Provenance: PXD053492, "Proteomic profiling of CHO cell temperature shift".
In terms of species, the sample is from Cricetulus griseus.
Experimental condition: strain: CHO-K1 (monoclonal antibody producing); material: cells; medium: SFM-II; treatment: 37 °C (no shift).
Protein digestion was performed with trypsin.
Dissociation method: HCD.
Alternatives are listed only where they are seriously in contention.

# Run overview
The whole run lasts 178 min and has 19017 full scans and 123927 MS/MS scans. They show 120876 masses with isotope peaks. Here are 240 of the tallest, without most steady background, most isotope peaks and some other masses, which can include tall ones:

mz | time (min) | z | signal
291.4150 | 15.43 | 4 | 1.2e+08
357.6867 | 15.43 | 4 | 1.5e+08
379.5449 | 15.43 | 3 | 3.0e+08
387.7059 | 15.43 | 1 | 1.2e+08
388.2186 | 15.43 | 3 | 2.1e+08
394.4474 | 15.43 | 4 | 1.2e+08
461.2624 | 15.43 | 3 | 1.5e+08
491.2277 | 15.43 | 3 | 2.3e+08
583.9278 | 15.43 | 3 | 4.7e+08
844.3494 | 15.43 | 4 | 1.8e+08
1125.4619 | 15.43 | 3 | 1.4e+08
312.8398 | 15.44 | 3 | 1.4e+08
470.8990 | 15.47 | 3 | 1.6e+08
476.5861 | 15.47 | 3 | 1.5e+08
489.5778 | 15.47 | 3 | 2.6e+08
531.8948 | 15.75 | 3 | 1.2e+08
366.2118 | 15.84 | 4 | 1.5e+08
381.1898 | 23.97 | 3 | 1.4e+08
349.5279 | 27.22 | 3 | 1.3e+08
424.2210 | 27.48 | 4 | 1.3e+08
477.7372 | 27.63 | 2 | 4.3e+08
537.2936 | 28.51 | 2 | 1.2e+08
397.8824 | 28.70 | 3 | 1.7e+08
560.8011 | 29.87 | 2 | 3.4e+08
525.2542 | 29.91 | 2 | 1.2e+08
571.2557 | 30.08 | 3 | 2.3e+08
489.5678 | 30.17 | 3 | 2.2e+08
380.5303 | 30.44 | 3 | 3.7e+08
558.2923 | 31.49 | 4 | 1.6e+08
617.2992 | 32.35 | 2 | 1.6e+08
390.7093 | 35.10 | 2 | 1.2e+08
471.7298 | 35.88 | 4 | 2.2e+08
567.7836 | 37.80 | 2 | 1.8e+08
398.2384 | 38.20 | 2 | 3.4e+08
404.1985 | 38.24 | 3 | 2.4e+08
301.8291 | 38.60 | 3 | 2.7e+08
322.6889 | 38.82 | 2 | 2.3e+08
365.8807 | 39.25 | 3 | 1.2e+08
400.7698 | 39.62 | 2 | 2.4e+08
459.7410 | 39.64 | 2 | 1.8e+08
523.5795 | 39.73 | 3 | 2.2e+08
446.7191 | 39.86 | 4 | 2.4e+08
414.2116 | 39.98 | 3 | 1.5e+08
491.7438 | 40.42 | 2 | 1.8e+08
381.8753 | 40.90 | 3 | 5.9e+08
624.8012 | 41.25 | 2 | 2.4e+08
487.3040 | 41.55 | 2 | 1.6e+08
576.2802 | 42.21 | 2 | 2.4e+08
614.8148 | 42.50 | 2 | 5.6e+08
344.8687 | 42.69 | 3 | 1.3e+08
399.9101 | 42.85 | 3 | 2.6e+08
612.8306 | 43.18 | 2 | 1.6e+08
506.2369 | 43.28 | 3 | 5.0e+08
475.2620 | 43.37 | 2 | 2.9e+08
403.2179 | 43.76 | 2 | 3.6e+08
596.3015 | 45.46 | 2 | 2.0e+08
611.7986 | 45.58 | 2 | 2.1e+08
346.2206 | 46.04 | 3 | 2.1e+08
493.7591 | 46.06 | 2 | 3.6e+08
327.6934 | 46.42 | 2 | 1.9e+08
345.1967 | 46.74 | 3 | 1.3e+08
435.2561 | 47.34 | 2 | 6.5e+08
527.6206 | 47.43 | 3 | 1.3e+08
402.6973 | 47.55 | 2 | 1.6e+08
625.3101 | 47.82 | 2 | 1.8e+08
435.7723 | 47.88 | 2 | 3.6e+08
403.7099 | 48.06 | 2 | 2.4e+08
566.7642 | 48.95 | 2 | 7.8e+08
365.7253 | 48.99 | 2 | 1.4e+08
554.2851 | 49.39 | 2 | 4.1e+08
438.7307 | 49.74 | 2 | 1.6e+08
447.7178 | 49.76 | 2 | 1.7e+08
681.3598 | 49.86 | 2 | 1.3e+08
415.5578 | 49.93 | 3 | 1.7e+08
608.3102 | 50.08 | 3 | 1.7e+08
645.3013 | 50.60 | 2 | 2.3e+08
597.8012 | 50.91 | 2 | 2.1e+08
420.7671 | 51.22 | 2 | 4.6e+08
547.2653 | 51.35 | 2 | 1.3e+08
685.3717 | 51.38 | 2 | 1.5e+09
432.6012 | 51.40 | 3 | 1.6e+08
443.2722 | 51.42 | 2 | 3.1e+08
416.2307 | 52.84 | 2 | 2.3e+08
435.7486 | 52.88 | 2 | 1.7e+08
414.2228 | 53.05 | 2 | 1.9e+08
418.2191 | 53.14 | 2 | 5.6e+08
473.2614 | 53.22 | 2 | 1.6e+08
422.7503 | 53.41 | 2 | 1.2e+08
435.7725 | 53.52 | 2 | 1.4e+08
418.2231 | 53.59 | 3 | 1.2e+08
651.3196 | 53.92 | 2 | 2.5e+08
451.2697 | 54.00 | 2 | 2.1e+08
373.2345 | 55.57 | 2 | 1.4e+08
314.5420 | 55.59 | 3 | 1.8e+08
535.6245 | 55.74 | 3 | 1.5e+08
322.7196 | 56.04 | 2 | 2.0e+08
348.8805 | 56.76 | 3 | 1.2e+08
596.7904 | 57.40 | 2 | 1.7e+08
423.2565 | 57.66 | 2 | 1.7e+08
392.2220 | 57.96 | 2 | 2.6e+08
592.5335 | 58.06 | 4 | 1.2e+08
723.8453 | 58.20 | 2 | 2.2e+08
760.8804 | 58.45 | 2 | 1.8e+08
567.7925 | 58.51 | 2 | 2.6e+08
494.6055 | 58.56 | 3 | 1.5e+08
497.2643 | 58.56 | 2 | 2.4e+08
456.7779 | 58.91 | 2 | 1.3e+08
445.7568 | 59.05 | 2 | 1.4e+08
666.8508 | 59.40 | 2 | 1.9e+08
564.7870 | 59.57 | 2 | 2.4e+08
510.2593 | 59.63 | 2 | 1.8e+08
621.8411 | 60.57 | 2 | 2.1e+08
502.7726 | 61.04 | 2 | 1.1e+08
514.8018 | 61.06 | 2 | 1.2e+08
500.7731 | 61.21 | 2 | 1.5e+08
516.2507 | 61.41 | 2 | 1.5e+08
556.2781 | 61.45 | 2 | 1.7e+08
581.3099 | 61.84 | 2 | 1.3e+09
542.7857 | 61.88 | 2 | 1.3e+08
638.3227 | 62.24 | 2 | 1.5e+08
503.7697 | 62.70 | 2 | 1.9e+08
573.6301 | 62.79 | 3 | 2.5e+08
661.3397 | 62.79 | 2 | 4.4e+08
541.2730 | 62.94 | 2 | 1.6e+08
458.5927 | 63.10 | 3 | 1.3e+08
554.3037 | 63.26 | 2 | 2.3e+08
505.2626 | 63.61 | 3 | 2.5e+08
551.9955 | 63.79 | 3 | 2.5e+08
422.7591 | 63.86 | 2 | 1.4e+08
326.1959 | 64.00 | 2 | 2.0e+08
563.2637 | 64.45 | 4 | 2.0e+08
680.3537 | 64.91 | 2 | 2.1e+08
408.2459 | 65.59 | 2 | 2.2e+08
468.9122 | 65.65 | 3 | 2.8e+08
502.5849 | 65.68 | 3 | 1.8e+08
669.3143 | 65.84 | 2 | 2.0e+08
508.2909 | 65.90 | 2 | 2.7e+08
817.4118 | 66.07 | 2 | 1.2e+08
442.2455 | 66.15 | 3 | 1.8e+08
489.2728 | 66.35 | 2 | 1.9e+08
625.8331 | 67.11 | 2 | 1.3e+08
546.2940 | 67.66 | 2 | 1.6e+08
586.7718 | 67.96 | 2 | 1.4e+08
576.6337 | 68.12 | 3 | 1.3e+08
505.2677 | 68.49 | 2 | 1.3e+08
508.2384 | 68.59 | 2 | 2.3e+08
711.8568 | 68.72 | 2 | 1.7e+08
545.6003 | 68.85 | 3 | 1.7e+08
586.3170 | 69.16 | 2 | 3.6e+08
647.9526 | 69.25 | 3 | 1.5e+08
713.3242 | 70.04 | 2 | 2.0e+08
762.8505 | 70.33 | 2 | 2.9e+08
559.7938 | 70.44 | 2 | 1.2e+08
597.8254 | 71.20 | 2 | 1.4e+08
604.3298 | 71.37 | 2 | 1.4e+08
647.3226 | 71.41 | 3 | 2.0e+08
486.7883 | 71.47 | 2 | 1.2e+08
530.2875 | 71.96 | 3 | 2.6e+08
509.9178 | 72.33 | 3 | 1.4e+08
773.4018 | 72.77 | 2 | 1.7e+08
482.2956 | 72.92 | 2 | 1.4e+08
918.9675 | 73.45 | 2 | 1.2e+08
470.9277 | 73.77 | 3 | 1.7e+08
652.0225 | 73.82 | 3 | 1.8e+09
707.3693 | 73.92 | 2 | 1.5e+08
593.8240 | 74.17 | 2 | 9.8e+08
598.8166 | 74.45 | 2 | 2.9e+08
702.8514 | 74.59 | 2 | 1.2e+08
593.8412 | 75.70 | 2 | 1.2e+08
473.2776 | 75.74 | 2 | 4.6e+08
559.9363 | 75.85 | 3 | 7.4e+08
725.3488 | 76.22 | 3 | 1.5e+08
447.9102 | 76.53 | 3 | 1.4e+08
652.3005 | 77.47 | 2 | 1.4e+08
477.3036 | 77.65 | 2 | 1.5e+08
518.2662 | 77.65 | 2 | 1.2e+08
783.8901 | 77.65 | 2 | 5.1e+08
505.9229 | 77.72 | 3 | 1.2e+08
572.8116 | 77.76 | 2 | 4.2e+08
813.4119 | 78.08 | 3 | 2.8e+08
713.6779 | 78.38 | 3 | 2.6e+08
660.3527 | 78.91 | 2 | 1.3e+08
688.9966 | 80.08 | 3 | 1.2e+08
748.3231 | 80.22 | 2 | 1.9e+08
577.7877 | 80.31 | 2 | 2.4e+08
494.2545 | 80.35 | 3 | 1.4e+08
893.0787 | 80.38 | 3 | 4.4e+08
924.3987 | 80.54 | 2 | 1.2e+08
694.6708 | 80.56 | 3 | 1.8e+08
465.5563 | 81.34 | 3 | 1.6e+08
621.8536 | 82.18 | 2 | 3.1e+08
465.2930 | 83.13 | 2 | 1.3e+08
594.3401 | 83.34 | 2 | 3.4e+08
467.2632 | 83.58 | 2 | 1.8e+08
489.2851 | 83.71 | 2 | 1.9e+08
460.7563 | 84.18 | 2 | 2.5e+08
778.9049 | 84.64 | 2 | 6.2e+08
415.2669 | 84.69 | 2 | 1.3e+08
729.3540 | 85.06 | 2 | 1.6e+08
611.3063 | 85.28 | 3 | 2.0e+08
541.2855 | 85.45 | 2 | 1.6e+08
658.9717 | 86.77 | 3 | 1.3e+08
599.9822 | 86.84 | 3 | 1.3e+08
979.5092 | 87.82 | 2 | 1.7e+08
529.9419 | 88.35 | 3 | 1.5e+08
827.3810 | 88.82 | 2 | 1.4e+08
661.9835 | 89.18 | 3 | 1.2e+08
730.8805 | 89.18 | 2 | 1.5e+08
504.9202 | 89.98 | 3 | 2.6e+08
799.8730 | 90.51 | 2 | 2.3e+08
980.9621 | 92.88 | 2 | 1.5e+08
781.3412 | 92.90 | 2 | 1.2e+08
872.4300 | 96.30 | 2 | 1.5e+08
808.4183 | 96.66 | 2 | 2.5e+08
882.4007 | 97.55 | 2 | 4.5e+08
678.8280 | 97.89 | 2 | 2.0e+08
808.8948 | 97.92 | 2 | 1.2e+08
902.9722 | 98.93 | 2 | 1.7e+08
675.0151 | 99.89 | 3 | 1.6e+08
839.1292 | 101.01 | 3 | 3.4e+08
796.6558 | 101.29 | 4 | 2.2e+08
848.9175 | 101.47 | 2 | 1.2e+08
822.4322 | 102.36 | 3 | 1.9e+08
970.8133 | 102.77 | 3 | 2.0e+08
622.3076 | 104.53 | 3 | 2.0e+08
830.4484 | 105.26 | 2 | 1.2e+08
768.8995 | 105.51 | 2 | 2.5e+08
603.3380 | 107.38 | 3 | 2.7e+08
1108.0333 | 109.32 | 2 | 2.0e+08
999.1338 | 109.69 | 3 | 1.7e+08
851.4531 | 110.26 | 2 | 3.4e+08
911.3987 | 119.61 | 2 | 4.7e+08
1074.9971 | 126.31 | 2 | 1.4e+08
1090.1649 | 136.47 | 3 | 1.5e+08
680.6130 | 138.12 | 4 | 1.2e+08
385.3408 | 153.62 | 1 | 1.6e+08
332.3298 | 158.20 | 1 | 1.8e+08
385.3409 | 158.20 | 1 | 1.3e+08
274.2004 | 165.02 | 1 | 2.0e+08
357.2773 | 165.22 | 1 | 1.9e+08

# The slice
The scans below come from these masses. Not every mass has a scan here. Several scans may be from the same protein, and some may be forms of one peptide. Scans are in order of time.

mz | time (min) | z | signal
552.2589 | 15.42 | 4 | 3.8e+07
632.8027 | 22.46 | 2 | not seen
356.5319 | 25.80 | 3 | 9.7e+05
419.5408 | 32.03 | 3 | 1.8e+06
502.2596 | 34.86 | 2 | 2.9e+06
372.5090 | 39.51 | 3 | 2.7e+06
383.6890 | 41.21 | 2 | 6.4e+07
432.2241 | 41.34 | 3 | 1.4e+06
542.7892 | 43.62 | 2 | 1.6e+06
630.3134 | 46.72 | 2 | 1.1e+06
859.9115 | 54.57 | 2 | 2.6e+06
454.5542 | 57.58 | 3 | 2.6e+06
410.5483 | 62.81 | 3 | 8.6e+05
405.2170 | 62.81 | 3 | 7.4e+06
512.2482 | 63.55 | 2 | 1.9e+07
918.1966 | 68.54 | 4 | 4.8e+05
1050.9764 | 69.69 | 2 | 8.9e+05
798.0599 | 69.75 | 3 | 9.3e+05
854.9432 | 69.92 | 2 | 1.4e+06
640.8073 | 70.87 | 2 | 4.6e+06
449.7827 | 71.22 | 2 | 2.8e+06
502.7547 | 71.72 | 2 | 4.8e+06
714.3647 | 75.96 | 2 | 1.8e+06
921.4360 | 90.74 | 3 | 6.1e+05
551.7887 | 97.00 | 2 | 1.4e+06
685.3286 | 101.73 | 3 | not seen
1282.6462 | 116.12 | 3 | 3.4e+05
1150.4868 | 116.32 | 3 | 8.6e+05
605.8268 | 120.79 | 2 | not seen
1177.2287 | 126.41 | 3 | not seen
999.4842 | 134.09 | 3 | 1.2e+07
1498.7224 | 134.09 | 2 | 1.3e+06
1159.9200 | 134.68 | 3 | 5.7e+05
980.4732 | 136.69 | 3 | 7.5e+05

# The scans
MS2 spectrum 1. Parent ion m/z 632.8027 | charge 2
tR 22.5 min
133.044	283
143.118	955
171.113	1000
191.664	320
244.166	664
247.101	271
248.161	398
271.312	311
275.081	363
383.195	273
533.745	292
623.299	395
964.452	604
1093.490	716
Hits:
- VAETDSQEGVTK as its M+1 isotope | more likely than not, 70%
Explained peaks: a2 (143.118) | b2 (171.113) | y2 (248.161) | b4-H2O (383.195) | parent-H2O^2+ (623.299) | y9 (964.452) | y10 (1093.490)

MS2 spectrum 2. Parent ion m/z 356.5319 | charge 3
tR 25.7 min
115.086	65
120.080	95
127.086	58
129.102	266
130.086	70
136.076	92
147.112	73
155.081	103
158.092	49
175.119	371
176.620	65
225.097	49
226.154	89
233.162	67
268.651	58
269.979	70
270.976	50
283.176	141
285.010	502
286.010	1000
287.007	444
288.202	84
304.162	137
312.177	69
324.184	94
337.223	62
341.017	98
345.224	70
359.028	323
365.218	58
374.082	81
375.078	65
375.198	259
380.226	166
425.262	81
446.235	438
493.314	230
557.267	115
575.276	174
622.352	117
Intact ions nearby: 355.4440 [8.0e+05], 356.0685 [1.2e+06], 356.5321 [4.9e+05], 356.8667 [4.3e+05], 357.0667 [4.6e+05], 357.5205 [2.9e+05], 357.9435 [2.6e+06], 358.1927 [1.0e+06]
Hits:
- KPGPLEAAER | almost certain, 99%
Explained peaks: y1-NH3 (158.092) | y1 (175.119) | b2 (226.154) | b3 (283.176) | y2 (304.162) | internal PGPL (365.218) | y3 (375.198) | b4 (380.226) | y4 (446.235) | b5 (493.314) | y5-H2O (557.267) | y5 (575.276) | b6 (622.352)

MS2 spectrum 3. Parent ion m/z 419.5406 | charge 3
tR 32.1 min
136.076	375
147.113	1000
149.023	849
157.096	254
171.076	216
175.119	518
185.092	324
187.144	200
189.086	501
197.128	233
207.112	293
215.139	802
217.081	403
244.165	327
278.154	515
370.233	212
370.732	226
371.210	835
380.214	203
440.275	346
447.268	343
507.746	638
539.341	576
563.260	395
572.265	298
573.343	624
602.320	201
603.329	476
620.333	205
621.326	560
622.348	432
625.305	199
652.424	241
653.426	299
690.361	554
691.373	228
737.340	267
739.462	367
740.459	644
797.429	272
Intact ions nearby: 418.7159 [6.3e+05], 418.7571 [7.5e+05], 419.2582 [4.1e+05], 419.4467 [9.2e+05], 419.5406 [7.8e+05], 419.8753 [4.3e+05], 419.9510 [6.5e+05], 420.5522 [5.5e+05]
Hits:
- LEGC(cam)SHPVVMK | almost certain, 99%
Explained peaks: y1 (147.113) | a2 (215.139) | y2 (278.154) | y9^2+ (507.746) | y10-H2O^2+ (563.260) | y10^2+ (572.265) | y5 (573.343) | y7 (797.429)

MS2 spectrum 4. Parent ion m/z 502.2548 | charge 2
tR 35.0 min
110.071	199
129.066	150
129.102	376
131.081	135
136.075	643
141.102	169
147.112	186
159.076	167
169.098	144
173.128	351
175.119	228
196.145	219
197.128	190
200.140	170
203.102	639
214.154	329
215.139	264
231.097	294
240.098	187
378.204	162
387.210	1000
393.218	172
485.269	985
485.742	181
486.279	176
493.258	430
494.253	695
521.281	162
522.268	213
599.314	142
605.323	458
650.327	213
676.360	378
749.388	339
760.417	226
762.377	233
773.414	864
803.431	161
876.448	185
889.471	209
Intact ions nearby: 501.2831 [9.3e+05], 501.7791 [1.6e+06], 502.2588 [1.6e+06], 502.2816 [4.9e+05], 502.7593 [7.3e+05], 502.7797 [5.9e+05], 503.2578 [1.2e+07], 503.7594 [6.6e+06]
Hits:
- TEPATDLTR | almost certain, 99%
Explained peaks: y1 (175.119) | a2 (203.102) | b2 (231.097) | y7-H2O^2+ (378.204) | y7^2+ (387.210) | y5 (605.323) | y6 (676.360) | y7 (773.414)

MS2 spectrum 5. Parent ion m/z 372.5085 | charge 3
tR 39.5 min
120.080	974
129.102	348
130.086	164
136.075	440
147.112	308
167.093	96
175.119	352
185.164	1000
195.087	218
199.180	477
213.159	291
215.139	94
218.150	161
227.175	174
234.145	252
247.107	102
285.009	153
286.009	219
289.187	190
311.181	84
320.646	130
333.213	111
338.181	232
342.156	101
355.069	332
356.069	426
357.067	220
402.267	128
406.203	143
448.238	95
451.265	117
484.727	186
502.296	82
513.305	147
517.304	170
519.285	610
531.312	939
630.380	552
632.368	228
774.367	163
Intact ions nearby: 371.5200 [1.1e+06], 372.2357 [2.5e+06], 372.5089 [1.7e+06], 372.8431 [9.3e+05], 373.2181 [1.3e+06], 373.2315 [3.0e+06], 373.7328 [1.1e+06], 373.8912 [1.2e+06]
Hits:
- FGHYYDVSK | almost certain, 99%
Explained peaks: imm(F) (120.080) | y1-H2O (129.102) | y1-NH3 (130.086) | imm(Y) (136.075) | y1 (147.112) | y2 (234.145) | y3 (333.213) | b3 (342.156) | y4 (448.238) | y8^2+ (484.727) | y6 (774.367)

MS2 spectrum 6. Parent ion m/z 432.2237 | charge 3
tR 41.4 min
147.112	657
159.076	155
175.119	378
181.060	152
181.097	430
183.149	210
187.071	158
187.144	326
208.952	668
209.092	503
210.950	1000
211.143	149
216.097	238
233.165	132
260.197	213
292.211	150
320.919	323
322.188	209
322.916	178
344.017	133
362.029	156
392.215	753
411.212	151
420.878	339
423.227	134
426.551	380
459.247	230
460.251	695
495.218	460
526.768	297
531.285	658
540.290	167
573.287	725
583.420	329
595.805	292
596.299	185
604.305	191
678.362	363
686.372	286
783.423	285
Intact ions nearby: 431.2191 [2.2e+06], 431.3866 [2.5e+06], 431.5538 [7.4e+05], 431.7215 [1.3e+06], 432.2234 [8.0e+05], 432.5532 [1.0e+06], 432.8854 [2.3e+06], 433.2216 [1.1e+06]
Hits:
- SQEDDHPIIIK | highly likely, 95%
Explained peaks: y1 (147.112) | y3^2+ (187.144) | b2 (216.097) | y2 (260.197) | y5^2+ (292.211) | parent-NH3^3+ (426.551) | y9-H2O^2+ (531.285) | y9^2+ (540.290) | y5 (583.420) | y10-NH3^2+ (595.805)

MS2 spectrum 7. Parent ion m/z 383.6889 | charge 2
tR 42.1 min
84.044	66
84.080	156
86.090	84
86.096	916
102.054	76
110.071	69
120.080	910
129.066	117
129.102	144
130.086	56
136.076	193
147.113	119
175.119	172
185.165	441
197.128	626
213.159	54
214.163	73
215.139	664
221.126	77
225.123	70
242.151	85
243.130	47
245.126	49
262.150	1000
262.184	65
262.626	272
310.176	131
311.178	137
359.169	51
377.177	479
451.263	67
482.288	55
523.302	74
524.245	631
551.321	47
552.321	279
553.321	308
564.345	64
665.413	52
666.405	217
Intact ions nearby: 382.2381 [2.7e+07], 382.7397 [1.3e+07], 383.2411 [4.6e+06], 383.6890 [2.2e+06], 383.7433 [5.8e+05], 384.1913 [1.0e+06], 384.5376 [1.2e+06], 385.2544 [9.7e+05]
Hits: unknown

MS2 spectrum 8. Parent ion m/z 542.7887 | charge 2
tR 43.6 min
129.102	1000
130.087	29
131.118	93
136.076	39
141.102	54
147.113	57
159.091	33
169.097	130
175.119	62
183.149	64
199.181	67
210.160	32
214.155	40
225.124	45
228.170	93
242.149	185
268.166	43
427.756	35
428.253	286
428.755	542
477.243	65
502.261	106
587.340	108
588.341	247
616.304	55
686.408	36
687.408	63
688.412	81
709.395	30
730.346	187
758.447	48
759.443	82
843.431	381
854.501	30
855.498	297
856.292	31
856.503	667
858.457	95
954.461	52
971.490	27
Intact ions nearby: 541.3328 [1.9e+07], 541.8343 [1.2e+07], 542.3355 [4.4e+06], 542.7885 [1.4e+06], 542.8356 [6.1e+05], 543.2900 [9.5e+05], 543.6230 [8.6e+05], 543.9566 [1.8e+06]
Hits:
- IQINNPTER | almost certain, 99%
Explained peaks: y1 (175.119) | a2 (214.155) | b2-NH3 (225.124) | b2 (242.149) | y8-H2O^2+ (477.243) | y4 (502.261) | y5 (616.304) | y6 (730.346) | y7 (843.431) | y8-NH3 (954.461) | y8 (971.490)

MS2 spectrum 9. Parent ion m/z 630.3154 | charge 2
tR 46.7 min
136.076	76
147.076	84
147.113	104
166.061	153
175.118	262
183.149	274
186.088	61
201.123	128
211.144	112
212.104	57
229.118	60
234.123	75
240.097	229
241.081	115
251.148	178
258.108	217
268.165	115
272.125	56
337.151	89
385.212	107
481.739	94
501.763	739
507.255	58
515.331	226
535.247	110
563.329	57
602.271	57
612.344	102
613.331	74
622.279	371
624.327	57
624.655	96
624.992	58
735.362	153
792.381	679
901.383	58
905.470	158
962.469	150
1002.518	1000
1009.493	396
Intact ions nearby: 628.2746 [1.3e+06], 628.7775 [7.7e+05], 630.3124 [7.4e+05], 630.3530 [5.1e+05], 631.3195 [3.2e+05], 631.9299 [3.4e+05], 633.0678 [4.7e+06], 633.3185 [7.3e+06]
Hits:
- EQPLGLSSSGER | almost certain, 99%
Explained peaks: y1 (175.118) | internal PL-CO (183.149) | internal LS (201.123) | internal PL (211.144) | b2-H2O (240.097) | b2-NH3 (241.081) | b2 (258.108) | internal PLG (268.165) | b3-H2O (337.151) | y10^2+ (501.763) | b5-H2O (507.255) | y5 (535.247) | y6 (622.279) | y7 (735.362) | y8 (792.381) | y9 (905.470) | y10 (1002.518)

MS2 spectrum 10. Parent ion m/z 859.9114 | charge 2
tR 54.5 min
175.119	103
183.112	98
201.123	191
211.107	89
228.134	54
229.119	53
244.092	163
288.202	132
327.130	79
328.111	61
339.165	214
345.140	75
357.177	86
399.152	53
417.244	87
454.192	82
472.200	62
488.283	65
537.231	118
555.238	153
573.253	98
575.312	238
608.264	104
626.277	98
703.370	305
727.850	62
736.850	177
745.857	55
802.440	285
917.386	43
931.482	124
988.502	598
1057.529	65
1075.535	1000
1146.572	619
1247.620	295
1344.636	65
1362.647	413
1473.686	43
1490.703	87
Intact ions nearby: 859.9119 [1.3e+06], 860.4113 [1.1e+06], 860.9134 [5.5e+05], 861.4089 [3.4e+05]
Hits:
- EVQDTASGEVQSAELR | almost certain, 99%
Explained peaks: y1 (175.119) | a2 (201.123) | b2-H2O (211.107) | internal VQ (228.134) | b2 (229.119) | internal QD (244.092) | y2 (288.202) | internal QDT-H2O (327.130) | b3-H2O (339.165) | internal QDT (345.140) | b3 (357.177) | y3 (417.244) | b4-H2O (454.192) | b4 (472.200) | y4 (488.283) | b5-H2O (555.238) | b5 (573.253) | y5 (575.312) | b6-H2O (626.277) | y6 (703.370) | y14-H2O^2+ (736.850) | y14^2+ (745.857) | y7 (802.440) | b9 (917.386) | y8 (931.482) | y9 (988.502) | y10-H2O (1057.529) | y10 (1075.535) | y11 (1146.572) | y12 (1247.620) | y13-H2O (1344.636) | y13 (1362.647) | y14-NH3 (1473.686) | y14 (1490.703)

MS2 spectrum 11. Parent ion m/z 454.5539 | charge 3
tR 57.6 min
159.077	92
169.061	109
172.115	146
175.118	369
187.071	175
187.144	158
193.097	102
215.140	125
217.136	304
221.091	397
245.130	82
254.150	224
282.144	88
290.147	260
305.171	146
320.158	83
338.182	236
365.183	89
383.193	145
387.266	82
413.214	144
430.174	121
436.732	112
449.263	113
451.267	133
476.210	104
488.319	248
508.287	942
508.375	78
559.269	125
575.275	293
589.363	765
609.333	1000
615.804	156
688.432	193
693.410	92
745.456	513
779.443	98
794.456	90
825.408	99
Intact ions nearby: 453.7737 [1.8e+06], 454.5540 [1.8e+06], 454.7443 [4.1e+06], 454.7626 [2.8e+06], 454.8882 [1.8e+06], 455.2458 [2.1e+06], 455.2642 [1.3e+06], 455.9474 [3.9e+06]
Hits:
- MLYEHIVADDR | almost certain, 99%
Explained peaks: y1 (175.118) | a2 (217.136) | b2 (245.130) | y2 (290.147) | y7^2+ (413.214) | internal YEH (430.174) | y4 (476.210) | y9^2+ (559.269) | y5 (575.275) | y10^2+ (615.804) | y7 (825.408)
Likely co-fragmented peptide: EGITGLYR (2+), giving b2 (187.071) | y2 (338.182) | y3 (451.267) | y4 (508.287) | y5 (609.333) | y7 (779.443)

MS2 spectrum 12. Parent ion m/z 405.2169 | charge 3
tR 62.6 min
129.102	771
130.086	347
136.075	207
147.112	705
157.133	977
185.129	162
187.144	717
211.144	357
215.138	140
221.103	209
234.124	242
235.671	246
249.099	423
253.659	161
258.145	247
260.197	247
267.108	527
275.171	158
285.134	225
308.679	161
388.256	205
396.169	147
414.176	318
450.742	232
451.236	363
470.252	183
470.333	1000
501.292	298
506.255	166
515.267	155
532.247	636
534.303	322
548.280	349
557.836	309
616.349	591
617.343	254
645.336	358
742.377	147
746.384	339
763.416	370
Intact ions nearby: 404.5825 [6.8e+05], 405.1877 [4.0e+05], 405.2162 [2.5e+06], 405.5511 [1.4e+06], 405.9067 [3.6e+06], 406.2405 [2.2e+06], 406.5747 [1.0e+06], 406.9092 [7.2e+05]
Hits:
- ALEHFPMLQK | almost certain, 99%
Explained peaks: y1-H2O (129.102) | y1-NH3 (130.086) | y1 (147.112) | a2 (157.133) | b2 (185.129) | y2-NH3 (258.145) | y2 (275.171) | y5^2+ (308.679) | y3 (388.256) | internal EHF-H2O (396.169) | internal EHF (414.176) | y7^2+ (450.742) | y8-H2O^2+ (506.255) | y8^2+ (515.267) | y5 (616.349) | y6-NH3 (746.384) | y6 (763.416)

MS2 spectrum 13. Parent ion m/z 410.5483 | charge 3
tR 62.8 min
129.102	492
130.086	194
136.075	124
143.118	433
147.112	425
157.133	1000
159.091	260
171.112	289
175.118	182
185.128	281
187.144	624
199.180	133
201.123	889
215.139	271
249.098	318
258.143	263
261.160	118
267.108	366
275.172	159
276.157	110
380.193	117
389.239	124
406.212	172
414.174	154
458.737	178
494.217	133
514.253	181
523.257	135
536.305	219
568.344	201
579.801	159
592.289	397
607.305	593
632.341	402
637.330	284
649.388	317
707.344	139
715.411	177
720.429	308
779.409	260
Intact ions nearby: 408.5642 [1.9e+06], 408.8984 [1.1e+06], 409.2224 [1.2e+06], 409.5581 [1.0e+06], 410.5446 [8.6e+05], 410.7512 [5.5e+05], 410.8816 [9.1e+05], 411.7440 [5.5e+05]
Compared with scan 12, the neutral mass is about 15.99 Da heavier. Recurring here: scan 12's b2, y1 and y2. Moved by the same mass, divided by the ion's charge: that scan's y5 to 632.341, y6 to 779.409, y7^2+ to 458.737, y8^2+ to 523.257.
Hits:
- ALEHFPM(ox)LQK | almost certain, 99%
Explained peaks: y1-H2O (129.102) | y1-NH3 (130.086) | y1 (147.112) | a2 (157.133) | b2 (185.128) | y2-NH3 (258.143) | y2 (275.172) | internal LEH (380.193) | internal EHF (414.174) | y7^2+ (458.737) | y8-H2O^2+ (514.253) | y8^2+ (523.257) | y5-CH4SO (568.344) | y9^2+ (579.801) | y5 (632.341) | y6-CH4SO (715.411) | y6 (779.409)
Likely co-fragmented peptide: VAIFIEK (2+), giving b2 (171.112) | y2 (276.157) | y3 (389.239) | y4 (536.305) | y5 (649.388) | y6 (720.429)

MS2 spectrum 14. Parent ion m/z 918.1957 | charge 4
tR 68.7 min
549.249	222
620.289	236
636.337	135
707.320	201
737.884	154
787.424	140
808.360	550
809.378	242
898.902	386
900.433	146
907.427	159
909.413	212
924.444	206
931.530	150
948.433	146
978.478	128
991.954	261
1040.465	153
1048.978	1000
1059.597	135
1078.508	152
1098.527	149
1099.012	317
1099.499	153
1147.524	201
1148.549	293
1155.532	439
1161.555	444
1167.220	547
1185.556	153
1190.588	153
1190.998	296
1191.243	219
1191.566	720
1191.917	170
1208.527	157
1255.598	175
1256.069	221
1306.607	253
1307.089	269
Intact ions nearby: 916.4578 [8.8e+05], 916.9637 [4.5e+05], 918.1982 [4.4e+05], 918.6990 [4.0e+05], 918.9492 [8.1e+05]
Hits:
- VAGPLAAHTIQTEANVNSVTTEEKDDAVTSAGSEEK | highly likely, 90%
Explained peaks: y5 (549.249) | y6 (620.289) | b13-H2O^2+ (636.337) | y7 (707.320) | b15^2+ (737.884) | b16^2+ (787.424) | y8 (808.360) | y17^2+ (898.902) | y9 (907.427) | b10 (931.530) | y18^2+ (948.433) | y10 (978.478) | y19^2+ (991.954) | y20-NH3^2+ (1040.465) | y20^2+ (1048.978) | b11 (1059.597) | y21^2+ (1098.527) | y22^2+ (1155.532) | y34^3+ (1167.220) | y12 (1208.527)

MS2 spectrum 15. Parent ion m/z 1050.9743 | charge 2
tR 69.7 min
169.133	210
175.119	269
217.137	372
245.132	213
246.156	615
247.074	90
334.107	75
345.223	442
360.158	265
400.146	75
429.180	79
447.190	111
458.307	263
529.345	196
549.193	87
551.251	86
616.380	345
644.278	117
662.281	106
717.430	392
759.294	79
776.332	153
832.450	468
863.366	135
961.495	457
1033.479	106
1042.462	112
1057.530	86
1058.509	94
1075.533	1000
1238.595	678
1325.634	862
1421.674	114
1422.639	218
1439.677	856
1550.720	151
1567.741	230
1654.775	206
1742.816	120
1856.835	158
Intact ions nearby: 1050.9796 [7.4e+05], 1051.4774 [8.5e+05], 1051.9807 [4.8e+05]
Hits:
- IMDSSQNSYNEDTSALVAR | almost certain, 99%
Explained peaks: y1 (175.119) | a2 (217.137) | b2 (245.132) | y2 (246.156) | internal MD (247.074) | internal MDS (334.107) | y3 (345.223) | b3 (360.158) | b4-H2O (429.180) | b4 (447.190) | y4 (458.307) | y5 (529.345) | y6 (616.380) | b6-H2O (644.278) | b6 (662.281) | y7 (717.430) | b7-NH3 (759.294) | b7 (776.332) | y8 (832.450) | b8 (863.366) | y9 (961.495) | parent-NH3^2+ (1042.462) | y10-H2O (1057.530) | y10-NH3 (1058.509) | y10 (1075.533) | y11 (1238.595) | y12 (1325.634) | y13-H2O (1421.674) | y13-NH3 (1422.639) | y13 (1439.677) | y14-NH3 (1550.720) | y14 (1567.741) | y15 (1654.775) | y17 (1856.835)

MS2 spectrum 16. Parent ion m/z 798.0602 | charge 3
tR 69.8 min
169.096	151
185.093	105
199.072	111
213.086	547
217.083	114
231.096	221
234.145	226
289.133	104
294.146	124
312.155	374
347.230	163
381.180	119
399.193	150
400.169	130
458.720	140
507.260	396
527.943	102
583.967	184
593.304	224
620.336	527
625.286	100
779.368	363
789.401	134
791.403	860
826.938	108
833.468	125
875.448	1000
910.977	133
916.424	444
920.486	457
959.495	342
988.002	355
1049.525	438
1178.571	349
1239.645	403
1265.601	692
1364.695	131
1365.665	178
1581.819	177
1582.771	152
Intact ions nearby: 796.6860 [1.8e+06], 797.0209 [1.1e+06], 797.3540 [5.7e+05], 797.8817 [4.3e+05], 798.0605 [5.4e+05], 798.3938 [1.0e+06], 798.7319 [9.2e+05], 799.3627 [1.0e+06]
Hits:
- MGTQGPAPAPSSAPLIHGEPSSFR | highly likely, 90%
Explained peaks: internal PA (169.096) | internal PS (185.093) | y7-H2O^2+ (381.180) | b4-H2O (400.169) | y8^2+ (458.720) | y5 (593.304) | y11^2+ (620.336) | b7-H2O (625.286) | y7 (779.368) | y15^2+ (791.403) | y16^2+ (826.938) | y17^2+ (875.448) | y18^2+ (910.977) | y8 (916.424) | y19^2+ (959.495) | y20^2+ (988.002) | y11 (1239.645) | y15 (1581.819)
Likely co-fragmented peptide: ETVSEESNVLC(cam)LSK (2+), giving b2 (231.096) | y2 (234.145) | y3 (347.230) | y4 (507.260) | y8 (920.486) | y9 (1049.525) | y10 (1178.571) | y11 (1265.601)

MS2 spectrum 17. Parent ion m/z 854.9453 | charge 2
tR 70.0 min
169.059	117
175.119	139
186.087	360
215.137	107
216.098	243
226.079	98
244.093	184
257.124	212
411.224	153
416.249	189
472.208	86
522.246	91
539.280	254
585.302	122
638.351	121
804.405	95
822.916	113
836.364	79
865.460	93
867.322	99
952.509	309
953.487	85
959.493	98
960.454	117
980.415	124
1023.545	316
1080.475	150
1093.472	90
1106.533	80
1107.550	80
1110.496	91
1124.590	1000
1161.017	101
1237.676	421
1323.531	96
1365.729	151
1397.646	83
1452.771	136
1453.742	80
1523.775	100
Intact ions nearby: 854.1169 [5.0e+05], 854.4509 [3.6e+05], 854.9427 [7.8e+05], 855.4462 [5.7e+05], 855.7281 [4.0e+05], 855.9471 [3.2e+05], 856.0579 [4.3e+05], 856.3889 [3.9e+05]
Hits:
- GQASQITASNLVQTYK | almost certain, 99%
Explained peaks: b2-NH3 (169.059) | b2 (186.087) | internal IT (215.137) | internal SQ (216.098) | b3 (257.124) | y3 (411.224) | b5 (472.208) | y4 (539.280) | b6 (585.302) | y5 (638.351) | y8 (952.509) | y9 (1023.545) | y10-NH3 (1107.550) | y10 (1124.590) | y11 (1237.676) | y12 (1365.729) | y13 (1452.771)

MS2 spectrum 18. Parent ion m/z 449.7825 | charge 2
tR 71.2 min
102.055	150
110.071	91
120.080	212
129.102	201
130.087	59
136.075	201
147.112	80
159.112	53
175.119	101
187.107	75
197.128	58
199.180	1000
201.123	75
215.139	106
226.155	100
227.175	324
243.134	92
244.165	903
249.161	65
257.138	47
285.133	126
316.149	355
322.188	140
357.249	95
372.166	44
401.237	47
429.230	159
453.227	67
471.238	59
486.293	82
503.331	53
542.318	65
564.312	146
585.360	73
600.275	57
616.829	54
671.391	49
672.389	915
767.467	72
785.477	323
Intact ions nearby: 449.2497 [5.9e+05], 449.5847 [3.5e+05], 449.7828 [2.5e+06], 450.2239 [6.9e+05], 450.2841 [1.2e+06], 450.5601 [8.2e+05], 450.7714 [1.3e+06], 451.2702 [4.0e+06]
Hits:
- ILSVEIPK | almost certain, 99%
Explained peaks: imm(E) (102.055) | y1-H2O (129.102) | y1-NH3 (130.087) | y1 (147.112) | internal SV-CO (159.112) | internal SV (187.107) | a2 (199.180) | internal LS (201.123) | internal EI-CO (215.139) | y2-H2O (226.155) | b2 (227.175) | internal EI (243.134) | y2 (244.165) | internal SVE (316.149) | y3 (357.249) | internal LSVE (429.230) | y4 (486.293) | b5 (542.318) | y5 (585.360) | y6 (672.389) | y7-H2O (767.467) | y7 (785.477)

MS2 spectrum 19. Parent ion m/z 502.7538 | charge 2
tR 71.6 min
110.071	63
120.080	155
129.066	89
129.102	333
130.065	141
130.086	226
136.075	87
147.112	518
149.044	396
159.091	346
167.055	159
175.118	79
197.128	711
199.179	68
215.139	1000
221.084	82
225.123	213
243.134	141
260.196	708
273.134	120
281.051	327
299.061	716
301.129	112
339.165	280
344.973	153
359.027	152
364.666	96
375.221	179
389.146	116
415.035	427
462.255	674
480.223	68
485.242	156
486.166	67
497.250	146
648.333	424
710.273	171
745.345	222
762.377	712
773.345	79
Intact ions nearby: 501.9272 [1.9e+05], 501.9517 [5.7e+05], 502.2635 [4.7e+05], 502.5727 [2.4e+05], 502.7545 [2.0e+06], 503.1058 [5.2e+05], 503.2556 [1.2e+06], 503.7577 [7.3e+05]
Hits:
- ELNWSDIK | almost certain, 99%
Explained peaks: y1-H2O (129.102) | y1-NH3 (130.086) | y1 (147.112) | imm(W) (159.091) | a2 (215.139) | b2-H2O (225.123) | b2 (243.134) | y2 (260.196) | internal NW-CO (273.134) | internal NW (301.129) | b3-H2O (339.165) | y3 (375.221) | internal WSD (389.146) | y4 (462.255) | y5 (648.333) | y6-NH3 (745.345) | y6 (762.377)

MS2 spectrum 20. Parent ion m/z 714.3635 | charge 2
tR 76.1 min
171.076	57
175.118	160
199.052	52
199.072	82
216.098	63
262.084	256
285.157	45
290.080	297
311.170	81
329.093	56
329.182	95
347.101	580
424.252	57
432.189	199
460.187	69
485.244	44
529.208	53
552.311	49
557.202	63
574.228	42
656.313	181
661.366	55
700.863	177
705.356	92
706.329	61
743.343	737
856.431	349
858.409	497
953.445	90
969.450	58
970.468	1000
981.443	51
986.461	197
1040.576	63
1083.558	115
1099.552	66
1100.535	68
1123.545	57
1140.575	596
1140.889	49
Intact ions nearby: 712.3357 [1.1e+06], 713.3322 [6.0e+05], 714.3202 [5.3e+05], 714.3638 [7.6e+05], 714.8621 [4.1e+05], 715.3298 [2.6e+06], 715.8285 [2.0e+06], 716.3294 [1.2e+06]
Hits:
- QSLIQPEAAEWR | highly likely, 90%
Explained peaks: y1 (175.118) | b2-NH3 (199.072) | b2 (216.098) | b3-H2O (311.170) | b3 (329.182) | b4-H2O (424.252) | b5-H2O (552.311) | parent-H2O^2+ (705.356) | y6-H2O (743.343) | y7 (858.409) | y8-NH3 (969.450) | y8 (986.461) | y9 (1099.552)
Likely co-fragmented peptide: C(cam)EGINISGNFYR (2+), giving b2 (290.080) | b3 (347.101) | b4 (460.187) | b5 (574.228) | y5 (656.313) | y7 (856.431) | y8 (970.468) | y9 (1083.558) | y10 (1140.575)

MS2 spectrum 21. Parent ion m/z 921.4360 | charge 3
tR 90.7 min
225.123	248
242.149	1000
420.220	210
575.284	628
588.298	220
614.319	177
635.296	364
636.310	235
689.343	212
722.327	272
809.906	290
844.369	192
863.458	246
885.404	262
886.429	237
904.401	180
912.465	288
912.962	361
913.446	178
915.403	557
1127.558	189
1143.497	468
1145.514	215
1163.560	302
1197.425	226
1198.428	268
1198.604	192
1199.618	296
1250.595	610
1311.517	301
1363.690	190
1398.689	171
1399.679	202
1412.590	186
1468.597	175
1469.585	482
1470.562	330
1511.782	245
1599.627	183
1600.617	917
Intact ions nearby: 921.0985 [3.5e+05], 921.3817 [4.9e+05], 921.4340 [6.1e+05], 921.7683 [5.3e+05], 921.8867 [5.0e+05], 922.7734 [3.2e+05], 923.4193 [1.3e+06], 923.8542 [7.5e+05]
Hits:
- IHMEGFEAPMPSAISGNETQLTSASR as its M+1 isotope | highly likely, 90%
Explained peaks: y4 (420.220) | y16^2+ (809.906) | b7 (844.369) | y8 (863.458) | b17^2+ (885.404) | b8 (915.403) | b10 (1143.497) | y11 (1163.560) | y12 (1250.595) | y13 (1363.690)

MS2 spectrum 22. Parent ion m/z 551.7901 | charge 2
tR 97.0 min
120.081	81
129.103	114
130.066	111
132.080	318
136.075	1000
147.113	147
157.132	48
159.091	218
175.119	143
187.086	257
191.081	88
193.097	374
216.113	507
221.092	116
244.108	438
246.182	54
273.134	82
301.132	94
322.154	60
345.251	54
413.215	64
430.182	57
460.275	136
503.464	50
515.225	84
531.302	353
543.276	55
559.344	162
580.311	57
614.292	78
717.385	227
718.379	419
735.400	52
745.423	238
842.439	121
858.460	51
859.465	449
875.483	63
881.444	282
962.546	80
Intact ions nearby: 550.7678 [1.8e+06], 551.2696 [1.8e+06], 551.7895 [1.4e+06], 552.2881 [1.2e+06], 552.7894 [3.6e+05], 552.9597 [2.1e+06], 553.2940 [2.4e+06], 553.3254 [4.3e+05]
Hits:
- GWNWVDVVK | highly likely, 90%
Explained peaks: y1-H2O (129.103) | y1 (147.113) | imm(W) (159.091) | a2 (216.113) | b2 (244.108) | y2 (246.182) | y3 (345.251) | y4 (460.275) | internal NWVD (515.225) | parent-NH3^2+ (543.276) | y5 (559.344) | y6 (745.423) | y7-NH3 (842.439) | y7 (859.465)

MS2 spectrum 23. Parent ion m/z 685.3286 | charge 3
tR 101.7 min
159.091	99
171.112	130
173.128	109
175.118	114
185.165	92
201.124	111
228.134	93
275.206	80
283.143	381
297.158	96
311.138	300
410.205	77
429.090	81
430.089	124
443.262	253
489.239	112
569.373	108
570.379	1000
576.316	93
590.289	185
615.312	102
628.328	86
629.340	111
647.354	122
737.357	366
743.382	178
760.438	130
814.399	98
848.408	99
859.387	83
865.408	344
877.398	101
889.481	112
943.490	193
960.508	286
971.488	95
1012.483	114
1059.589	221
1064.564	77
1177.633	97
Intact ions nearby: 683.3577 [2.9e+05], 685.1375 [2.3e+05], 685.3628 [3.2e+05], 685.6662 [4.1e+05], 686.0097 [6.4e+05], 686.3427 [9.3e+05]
Hits:
- QELYVEDYASINWPAQK | highly likely, 90%
Explained peaks: imm(W) (159.091) | y4 (443.262) | b5-H2O (615.312) | y5 (629.340) | y6 (743.382) | b7-H2O (859.387) | b7 (877.398) | y8 (943.490)

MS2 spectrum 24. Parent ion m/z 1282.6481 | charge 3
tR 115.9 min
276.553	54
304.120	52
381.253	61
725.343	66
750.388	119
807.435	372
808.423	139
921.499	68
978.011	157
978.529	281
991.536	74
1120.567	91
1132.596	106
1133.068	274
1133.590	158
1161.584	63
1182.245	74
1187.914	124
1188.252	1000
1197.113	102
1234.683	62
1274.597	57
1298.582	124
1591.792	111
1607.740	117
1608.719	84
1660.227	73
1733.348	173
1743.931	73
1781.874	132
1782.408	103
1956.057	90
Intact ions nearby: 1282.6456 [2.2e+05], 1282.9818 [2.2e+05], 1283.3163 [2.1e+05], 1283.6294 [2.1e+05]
Hits:
- LGLPPGEASSVSGTAEAGPPDPDEPAVLLEAIGPVHQN(deam)R | less likely, 35%
- LGLPPGEASSVSGTAEAGPPDPDEPAVLLEAIGPVHQ(deam)NR | less likely, 20%
Positional isomers that this scan does not fully resolve.
Explained peaks under the best match: b4 (381.253) | y8 (921.499) | y18^2+ (978.529) | y21^2+ (1133.068) | y22^2+ (1161.584) | y36^3+ (1188.252) | y23^2+ (1197.113) | y32^2+ (1591.792) | y35^2+ (1733.348) | y16 (1743.931) | y36^2+ (1781.874) | y18 (1956.057)

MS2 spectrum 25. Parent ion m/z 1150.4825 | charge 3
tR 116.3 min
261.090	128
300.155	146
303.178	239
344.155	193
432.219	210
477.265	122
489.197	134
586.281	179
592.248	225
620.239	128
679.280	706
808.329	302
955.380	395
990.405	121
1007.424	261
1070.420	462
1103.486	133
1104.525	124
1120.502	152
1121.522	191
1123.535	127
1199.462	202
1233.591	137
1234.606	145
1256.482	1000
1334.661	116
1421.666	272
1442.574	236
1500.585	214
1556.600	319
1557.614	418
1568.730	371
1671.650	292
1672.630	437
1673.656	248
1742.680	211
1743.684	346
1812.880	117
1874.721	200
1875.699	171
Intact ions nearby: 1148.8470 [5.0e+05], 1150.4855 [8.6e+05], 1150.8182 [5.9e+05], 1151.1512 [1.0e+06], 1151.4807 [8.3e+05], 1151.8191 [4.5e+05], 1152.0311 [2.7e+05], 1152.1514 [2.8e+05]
Hits:
- AEVSQAC(cam)NFLLSQQMADGGWGEDFESC(cam)EQR | almost certain, 99%
Explained peaks: b3 (300.155) | y2 (303.178) | internal SQQ (344.155) | y3 (432.219) | b6 (586.281) | y4 (592.248) | y10-NH3^2+ (620.239) | y5 (679.280) | y6 (808.329) | y7 (955.380) | b9-NH3 (990.405) | b9 (1007.424) | y8 (1070.420) | b10-NH3 (1103.486) | b10 (1120.502) | y9 (1199.462) | b11 (1233.591) | y10 (1256.482) | y11 (1442.574) | y13 (1556.600) | y13 M+1 (1557.614) | y14 (1671.650) | y15 (1742.680) | y15 M+1 (1743.684)

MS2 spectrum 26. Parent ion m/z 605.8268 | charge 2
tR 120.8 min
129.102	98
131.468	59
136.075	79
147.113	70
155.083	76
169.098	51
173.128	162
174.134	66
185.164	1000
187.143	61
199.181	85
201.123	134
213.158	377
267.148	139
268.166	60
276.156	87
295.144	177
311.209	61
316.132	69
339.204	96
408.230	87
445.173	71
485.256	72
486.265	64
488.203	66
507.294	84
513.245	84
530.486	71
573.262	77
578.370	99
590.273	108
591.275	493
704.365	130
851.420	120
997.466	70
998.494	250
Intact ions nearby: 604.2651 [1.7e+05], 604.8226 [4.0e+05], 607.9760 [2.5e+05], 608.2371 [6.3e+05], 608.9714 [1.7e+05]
Hits:
- VIFFLPW(diox)EK | highly likely, 90%
Explained peaks: y1-H2O (129.102) | y1 (147.113) | a2 (185.164) | b2 (213.158) | internal FF-CO (267.148) | y2 (276.156) | internal FF (295.144) | internal IFF (408.230) | internal PW(diox)E (445.173) | b4 (507.294) | y4-H2O (573.262) | y4 (591.275) | y5 (704.365) | y6 (851.420) | y7 (998.494)

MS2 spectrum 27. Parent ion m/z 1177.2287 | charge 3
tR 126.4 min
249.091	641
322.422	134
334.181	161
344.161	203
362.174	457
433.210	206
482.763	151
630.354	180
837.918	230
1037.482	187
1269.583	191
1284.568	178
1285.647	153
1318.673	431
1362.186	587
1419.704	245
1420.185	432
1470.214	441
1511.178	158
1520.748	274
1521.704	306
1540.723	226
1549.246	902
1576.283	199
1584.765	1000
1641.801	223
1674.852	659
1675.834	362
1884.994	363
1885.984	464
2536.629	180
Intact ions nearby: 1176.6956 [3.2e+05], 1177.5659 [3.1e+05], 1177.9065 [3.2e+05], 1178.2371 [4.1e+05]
Hits:
- M(ox)TIAGTTDSPTDITSHPIPSEEDINFILNEVR | highly likely, 90%
Explained peaks: b2 (249.091) | a3 (334.181) | b3-H2O (344.161) | b3 (362.174) | b4 (433.210) | y5 (630.354) | y14^2+ (837.918) | y23^2+ (1318.673) | y24^2+ (1362.186) | y25^2+ (1419.704) | y26^2+ (1470.214) | y27^2+ (1520.748) | y28-NH3^2+ (1540.723) | y28^2+ (1549.246) | y29-NH3^2+ (1576.283) | y29^2+ (1584.765) | y14 (1674.852) | y16 (1884.994) | y16 M+1 (1885.984)

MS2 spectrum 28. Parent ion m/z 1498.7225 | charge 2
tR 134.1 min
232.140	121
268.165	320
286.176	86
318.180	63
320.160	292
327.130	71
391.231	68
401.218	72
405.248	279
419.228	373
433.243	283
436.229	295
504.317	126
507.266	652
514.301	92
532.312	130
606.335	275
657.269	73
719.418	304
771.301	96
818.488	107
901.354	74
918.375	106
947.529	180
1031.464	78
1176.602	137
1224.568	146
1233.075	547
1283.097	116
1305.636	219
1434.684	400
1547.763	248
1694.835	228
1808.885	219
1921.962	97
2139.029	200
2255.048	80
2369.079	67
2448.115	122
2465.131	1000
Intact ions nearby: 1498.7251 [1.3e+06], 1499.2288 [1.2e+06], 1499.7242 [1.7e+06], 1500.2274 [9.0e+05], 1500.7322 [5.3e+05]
Hits:
- ITAFVPNDGC(cam)LNFIEENDEVLVAGFGR | almost certain, 99%
Explained peaks: y2 (232.140) | b3-H2O (268.165) | b3 (286.176) | internal AFV (318.180) | internal TAF (320.160) | internal PND (327.130) | a4 (405.248) | internal TAFV (419.228) | b4 (433.243) | y4 (436.229) | a5 (504.317) | y5 (507.266) | b5-H2O (514.301) | b5 (532.312) | y6 (606.335) | internal PNDGC(cam)L (657.269) | y7 (719.418) | y8 (818.488) | y9 (947.529) | y11 (1176.602) | y22-NH3^2+ (1224.568) | y22^2+ (1233.075) | y12 (1305.636) | y13 (1434.684) | y14 (1547.763) | y15 (1694.835) | y16 (1808.885) | y17 (1921.962) | y19 (2139.029) | y22-NH3 (2448.115) | y22 (2465.131)

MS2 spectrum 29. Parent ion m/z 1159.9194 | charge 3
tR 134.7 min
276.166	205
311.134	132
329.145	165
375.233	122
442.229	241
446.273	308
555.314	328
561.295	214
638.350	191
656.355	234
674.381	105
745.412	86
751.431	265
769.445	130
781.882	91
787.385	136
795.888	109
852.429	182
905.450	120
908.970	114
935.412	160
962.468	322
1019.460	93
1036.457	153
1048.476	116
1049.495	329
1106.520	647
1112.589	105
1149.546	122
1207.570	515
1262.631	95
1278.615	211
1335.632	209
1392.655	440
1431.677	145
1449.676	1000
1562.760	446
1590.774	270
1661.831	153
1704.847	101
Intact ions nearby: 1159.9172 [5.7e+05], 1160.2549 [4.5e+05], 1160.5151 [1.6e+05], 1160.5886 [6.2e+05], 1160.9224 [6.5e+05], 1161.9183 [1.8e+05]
Hits:
- EAQLLTLQNTSEFDILVIGGGATGSGC(cam)ALDAVTR | almost certain, 99%
Explained peaks: y2 (276.166) | b3-H2O (311.134) | b3 (329.145) | y3 (375.233) | b4 (442.229) | y4 (446.273) | b5 (555.314) | y5 (561.295) | b6-H2O (638.350) | b6 (656.355) | y6 (674.381) | y7 (745.412) | b7-H2O (751.431) | b7 (769.445) | y17^2+ (781.882) | y8 (905.450) | y9 (962.468) | y10 (1049.495) | y11 (1106.520) | b10 (1112.589) | y12 (1207.570) | y13 (1278.615) | y14 (1335.632) | y15 (1392.655) | y16-H2O (1431.677) | y16 (1449.676) | y17 (1562.760) | b14 (1590.774) | y18 (1661.831)

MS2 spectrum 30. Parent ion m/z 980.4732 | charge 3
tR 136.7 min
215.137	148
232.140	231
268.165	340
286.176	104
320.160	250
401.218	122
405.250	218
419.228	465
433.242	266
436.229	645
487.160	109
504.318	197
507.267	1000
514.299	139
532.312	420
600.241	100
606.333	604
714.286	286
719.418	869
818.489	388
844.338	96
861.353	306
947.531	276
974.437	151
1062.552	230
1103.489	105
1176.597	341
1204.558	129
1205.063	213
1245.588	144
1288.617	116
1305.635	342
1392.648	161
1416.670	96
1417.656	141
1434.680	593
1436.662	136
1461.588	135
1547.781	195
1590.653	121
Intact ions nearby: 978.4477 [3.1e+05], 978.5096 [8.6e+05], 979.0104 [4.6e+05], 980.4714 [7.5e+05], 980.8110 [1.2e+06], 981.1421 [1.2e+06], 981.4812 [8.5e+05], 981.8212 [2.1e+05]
Relative to scan 28, this peptide measures about 57.03 Da lighter. The peaks in common include that scan's y6, y7, y8, y9, y11, y12, y13 and y14. Shifted by that mass, divided by the ion's charge: scan 28's y22^2+ to 1204.558.
Hits:
- ITAFVPNDGCLNFIEENDEVLVAGFGR | almost certain, 99%
Explained peaks: b2 (215.137) | y2 (232.140) | b3-H2O (268.165) | b3 (286.176) | internal TAF (320.160) | a4 (405.250) | internal TAFV (419.228) | b4 (433.242) | y4 (436.229) | internal PNDGC (487.160) | a5 (504.318) | y5 (507.267) | b5-H2O (514.299) | b5 (532.312) | internal PNDGCL (600.241) | y6 (606.333) | y7 (719.418) | y8 (818.489) | y9 (947.531) | y10 (1062.552) | y11 (1176.597) | y22^2+ (1204.558) | y22^2+ M+1 (1205.063) | b12 (1245.588) | y12-NH3 (1288.617) | y12 (1305.635) | b13 (1392.648) | y13-H2O (1416.670) | y13-NH3 (1417.656) | y13 (1434.680) | y14 (1547.781)

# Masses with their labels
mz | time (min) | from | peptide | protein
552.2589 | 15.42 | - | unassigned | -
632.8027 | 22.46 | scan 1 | VAETDSQEGVTK as its M+1 isotope (uncertain) | Biorientation of chromosomes in cell division protein 1 (A0A061IIC1), if the peptide is right
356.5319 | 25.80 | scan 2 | KPGPLEAAER | Ppp1r18
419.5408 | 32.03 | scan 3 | LEGC(cam)SHPVVMK | RNA polymerase II subunit A C-terminal domain phosphatase (A0A8C2MS52)
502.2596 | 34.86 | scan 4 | TEPATDLTR | Lss
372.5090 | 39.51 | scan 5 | FGHYYDVSK | Elp4
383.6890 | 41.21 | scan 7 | unassigned | -
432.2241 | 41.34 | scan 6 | SQEDDHPIIIK | Biorientation of chromosomes in cell division protein 1 (A0A061IIC1)
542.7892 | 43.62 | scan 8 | IQINNPTER | RIKEN cDNA 2510039O18 gene (A0A8C2MN60)
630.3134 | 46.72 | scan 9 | EQPLGLSSSGER | RNA polymerase II subunit A C-terminal domain phosphatase (A0A8C2MS52)
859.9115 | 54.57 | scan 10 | EVQDTASGEVQSAELR | Ppp1r18
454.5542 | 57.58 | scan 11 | MLYEHIVADDR | Lss
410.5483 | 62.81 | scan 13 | ALEHFPM(ox)LQK | Gpd2
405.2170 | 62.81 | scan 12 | ALEHFPMLQK | Gpd2
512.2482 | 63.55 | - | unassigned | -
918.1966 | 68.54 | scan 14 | VAGPLAAHTIQTEANVNSVTTEEKDDAVTSAGSEEK | Biorientation of chromosomes in cell division protein 1 (A0A061IIC1)
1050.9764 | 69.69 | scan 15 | IMDSSQNSYNEDTSALVAR | Gins3
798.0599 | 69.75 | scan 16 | MGTQGPAPAPSSAPLIHGEPSSFR | RNA polymerase II subunit A C-terminal domain phosphatase (A0A8C2MS52)
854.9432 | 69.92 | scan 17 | GQASQITASNLVQTYK | Gins3
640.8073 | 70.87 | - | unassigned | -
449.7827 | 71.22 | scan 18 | ILSVEIPK | Gins3
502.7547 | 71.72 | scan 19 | ELNWSDIK | Gpd2
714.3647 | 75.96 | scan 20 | QSLIQPEAAEWR | Ppp1r18
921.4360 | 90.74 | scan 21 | IHMEGFEAPMPSAISGNETQLTSASR as its M+1 isotope | Biorientation of chromosomes in cell division protein 1 (A0A061IIC1)
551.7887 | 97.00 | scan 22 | GWNWVDVVK | Rwdd4
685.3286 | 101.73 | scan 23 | QELYVEDYASINWPAQK | Lss
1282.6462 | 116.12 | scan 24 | LGLPPGEASSVSGTAEAGPPDPDEPAVLLEAIGPVHQN(deam)R (only a guess) | Ppp1r18, if the peptide is right
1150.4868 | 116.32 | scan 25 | AEVSQAC(cam)NFLLSQQMADGGWGEDFESC(cam)EQR | Lss
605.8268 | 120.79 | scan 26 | VIFFLPW(diox)EK | Gpd2
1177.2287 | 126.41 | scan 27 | M(ox)TIAGTTDSPTDITSHPIPSEEDINFILNEVR | Gpd2
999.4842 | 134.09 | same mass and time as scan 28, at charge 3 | ITAFVPNDGC(cam)LNFIEENDEVLVAGFGR | Rps23
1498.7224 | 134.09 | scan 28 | ITAFVPNDGC(cam)LNFIEENDEVLVAGFGR | Rps23
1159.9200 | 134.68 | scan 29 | EAQLLTLQNTSEFDILVIGGGATGSGC(cam)ALDAVTR | Gpd2
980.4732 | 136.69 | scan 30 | ITAFVPNDGCLNFIEENDEVLVAGFGR | Rps23

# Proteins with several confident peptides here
- Scans 2, 10 and 20: 3 peptides of Phostensin (Ppp1r18, G3HQQ2). These scans cover residues 112-121, 251-262 and 297-312 of its 611 residues. Scan 24 may belong here too.
- Scans 3, 9 and 16: 3 peptides of RNA polymerase II subunit A C-terminal domain phosphatase (A0A8C2MS52). These scans cover residues 111-121, 766-789 and 886-897 of its 952 residues.
- Scans 4, 11, 23 and 25: 4 peptides of Terpene cyclase/mutase family member (Lss, G3H8Y0). These scans cover residues 17-25, 263-279, 320-330 and 612-641 of its 734 residues.
- Scans 6, 14 and 21: 3 peptides of Biorientation of chromosomes in cell division protein 1 (H671_1g2864, A0A061IIC1). These scans cover residues 1623-1658, 2103-2128 and 2832-2842 of its 3067 residues. Scan 1 may belong here too.
- Scans 12, 13, 19, 26, 27 and 29: 5 peptides of Glycerol-3-phosphate dehydrogenase (Gpd2, G3HT22). These scans cover residues 58-91, 200-209, 340-380 and 580-587 of its 727 residues.
- Scans 15, 17 and 18: 3 peptides of DNA replication complex GINS protein PSF3 (Gins3, G3I2X6). These scans cover residues 83-90, 149-167 and 192-207 of its 216 residues.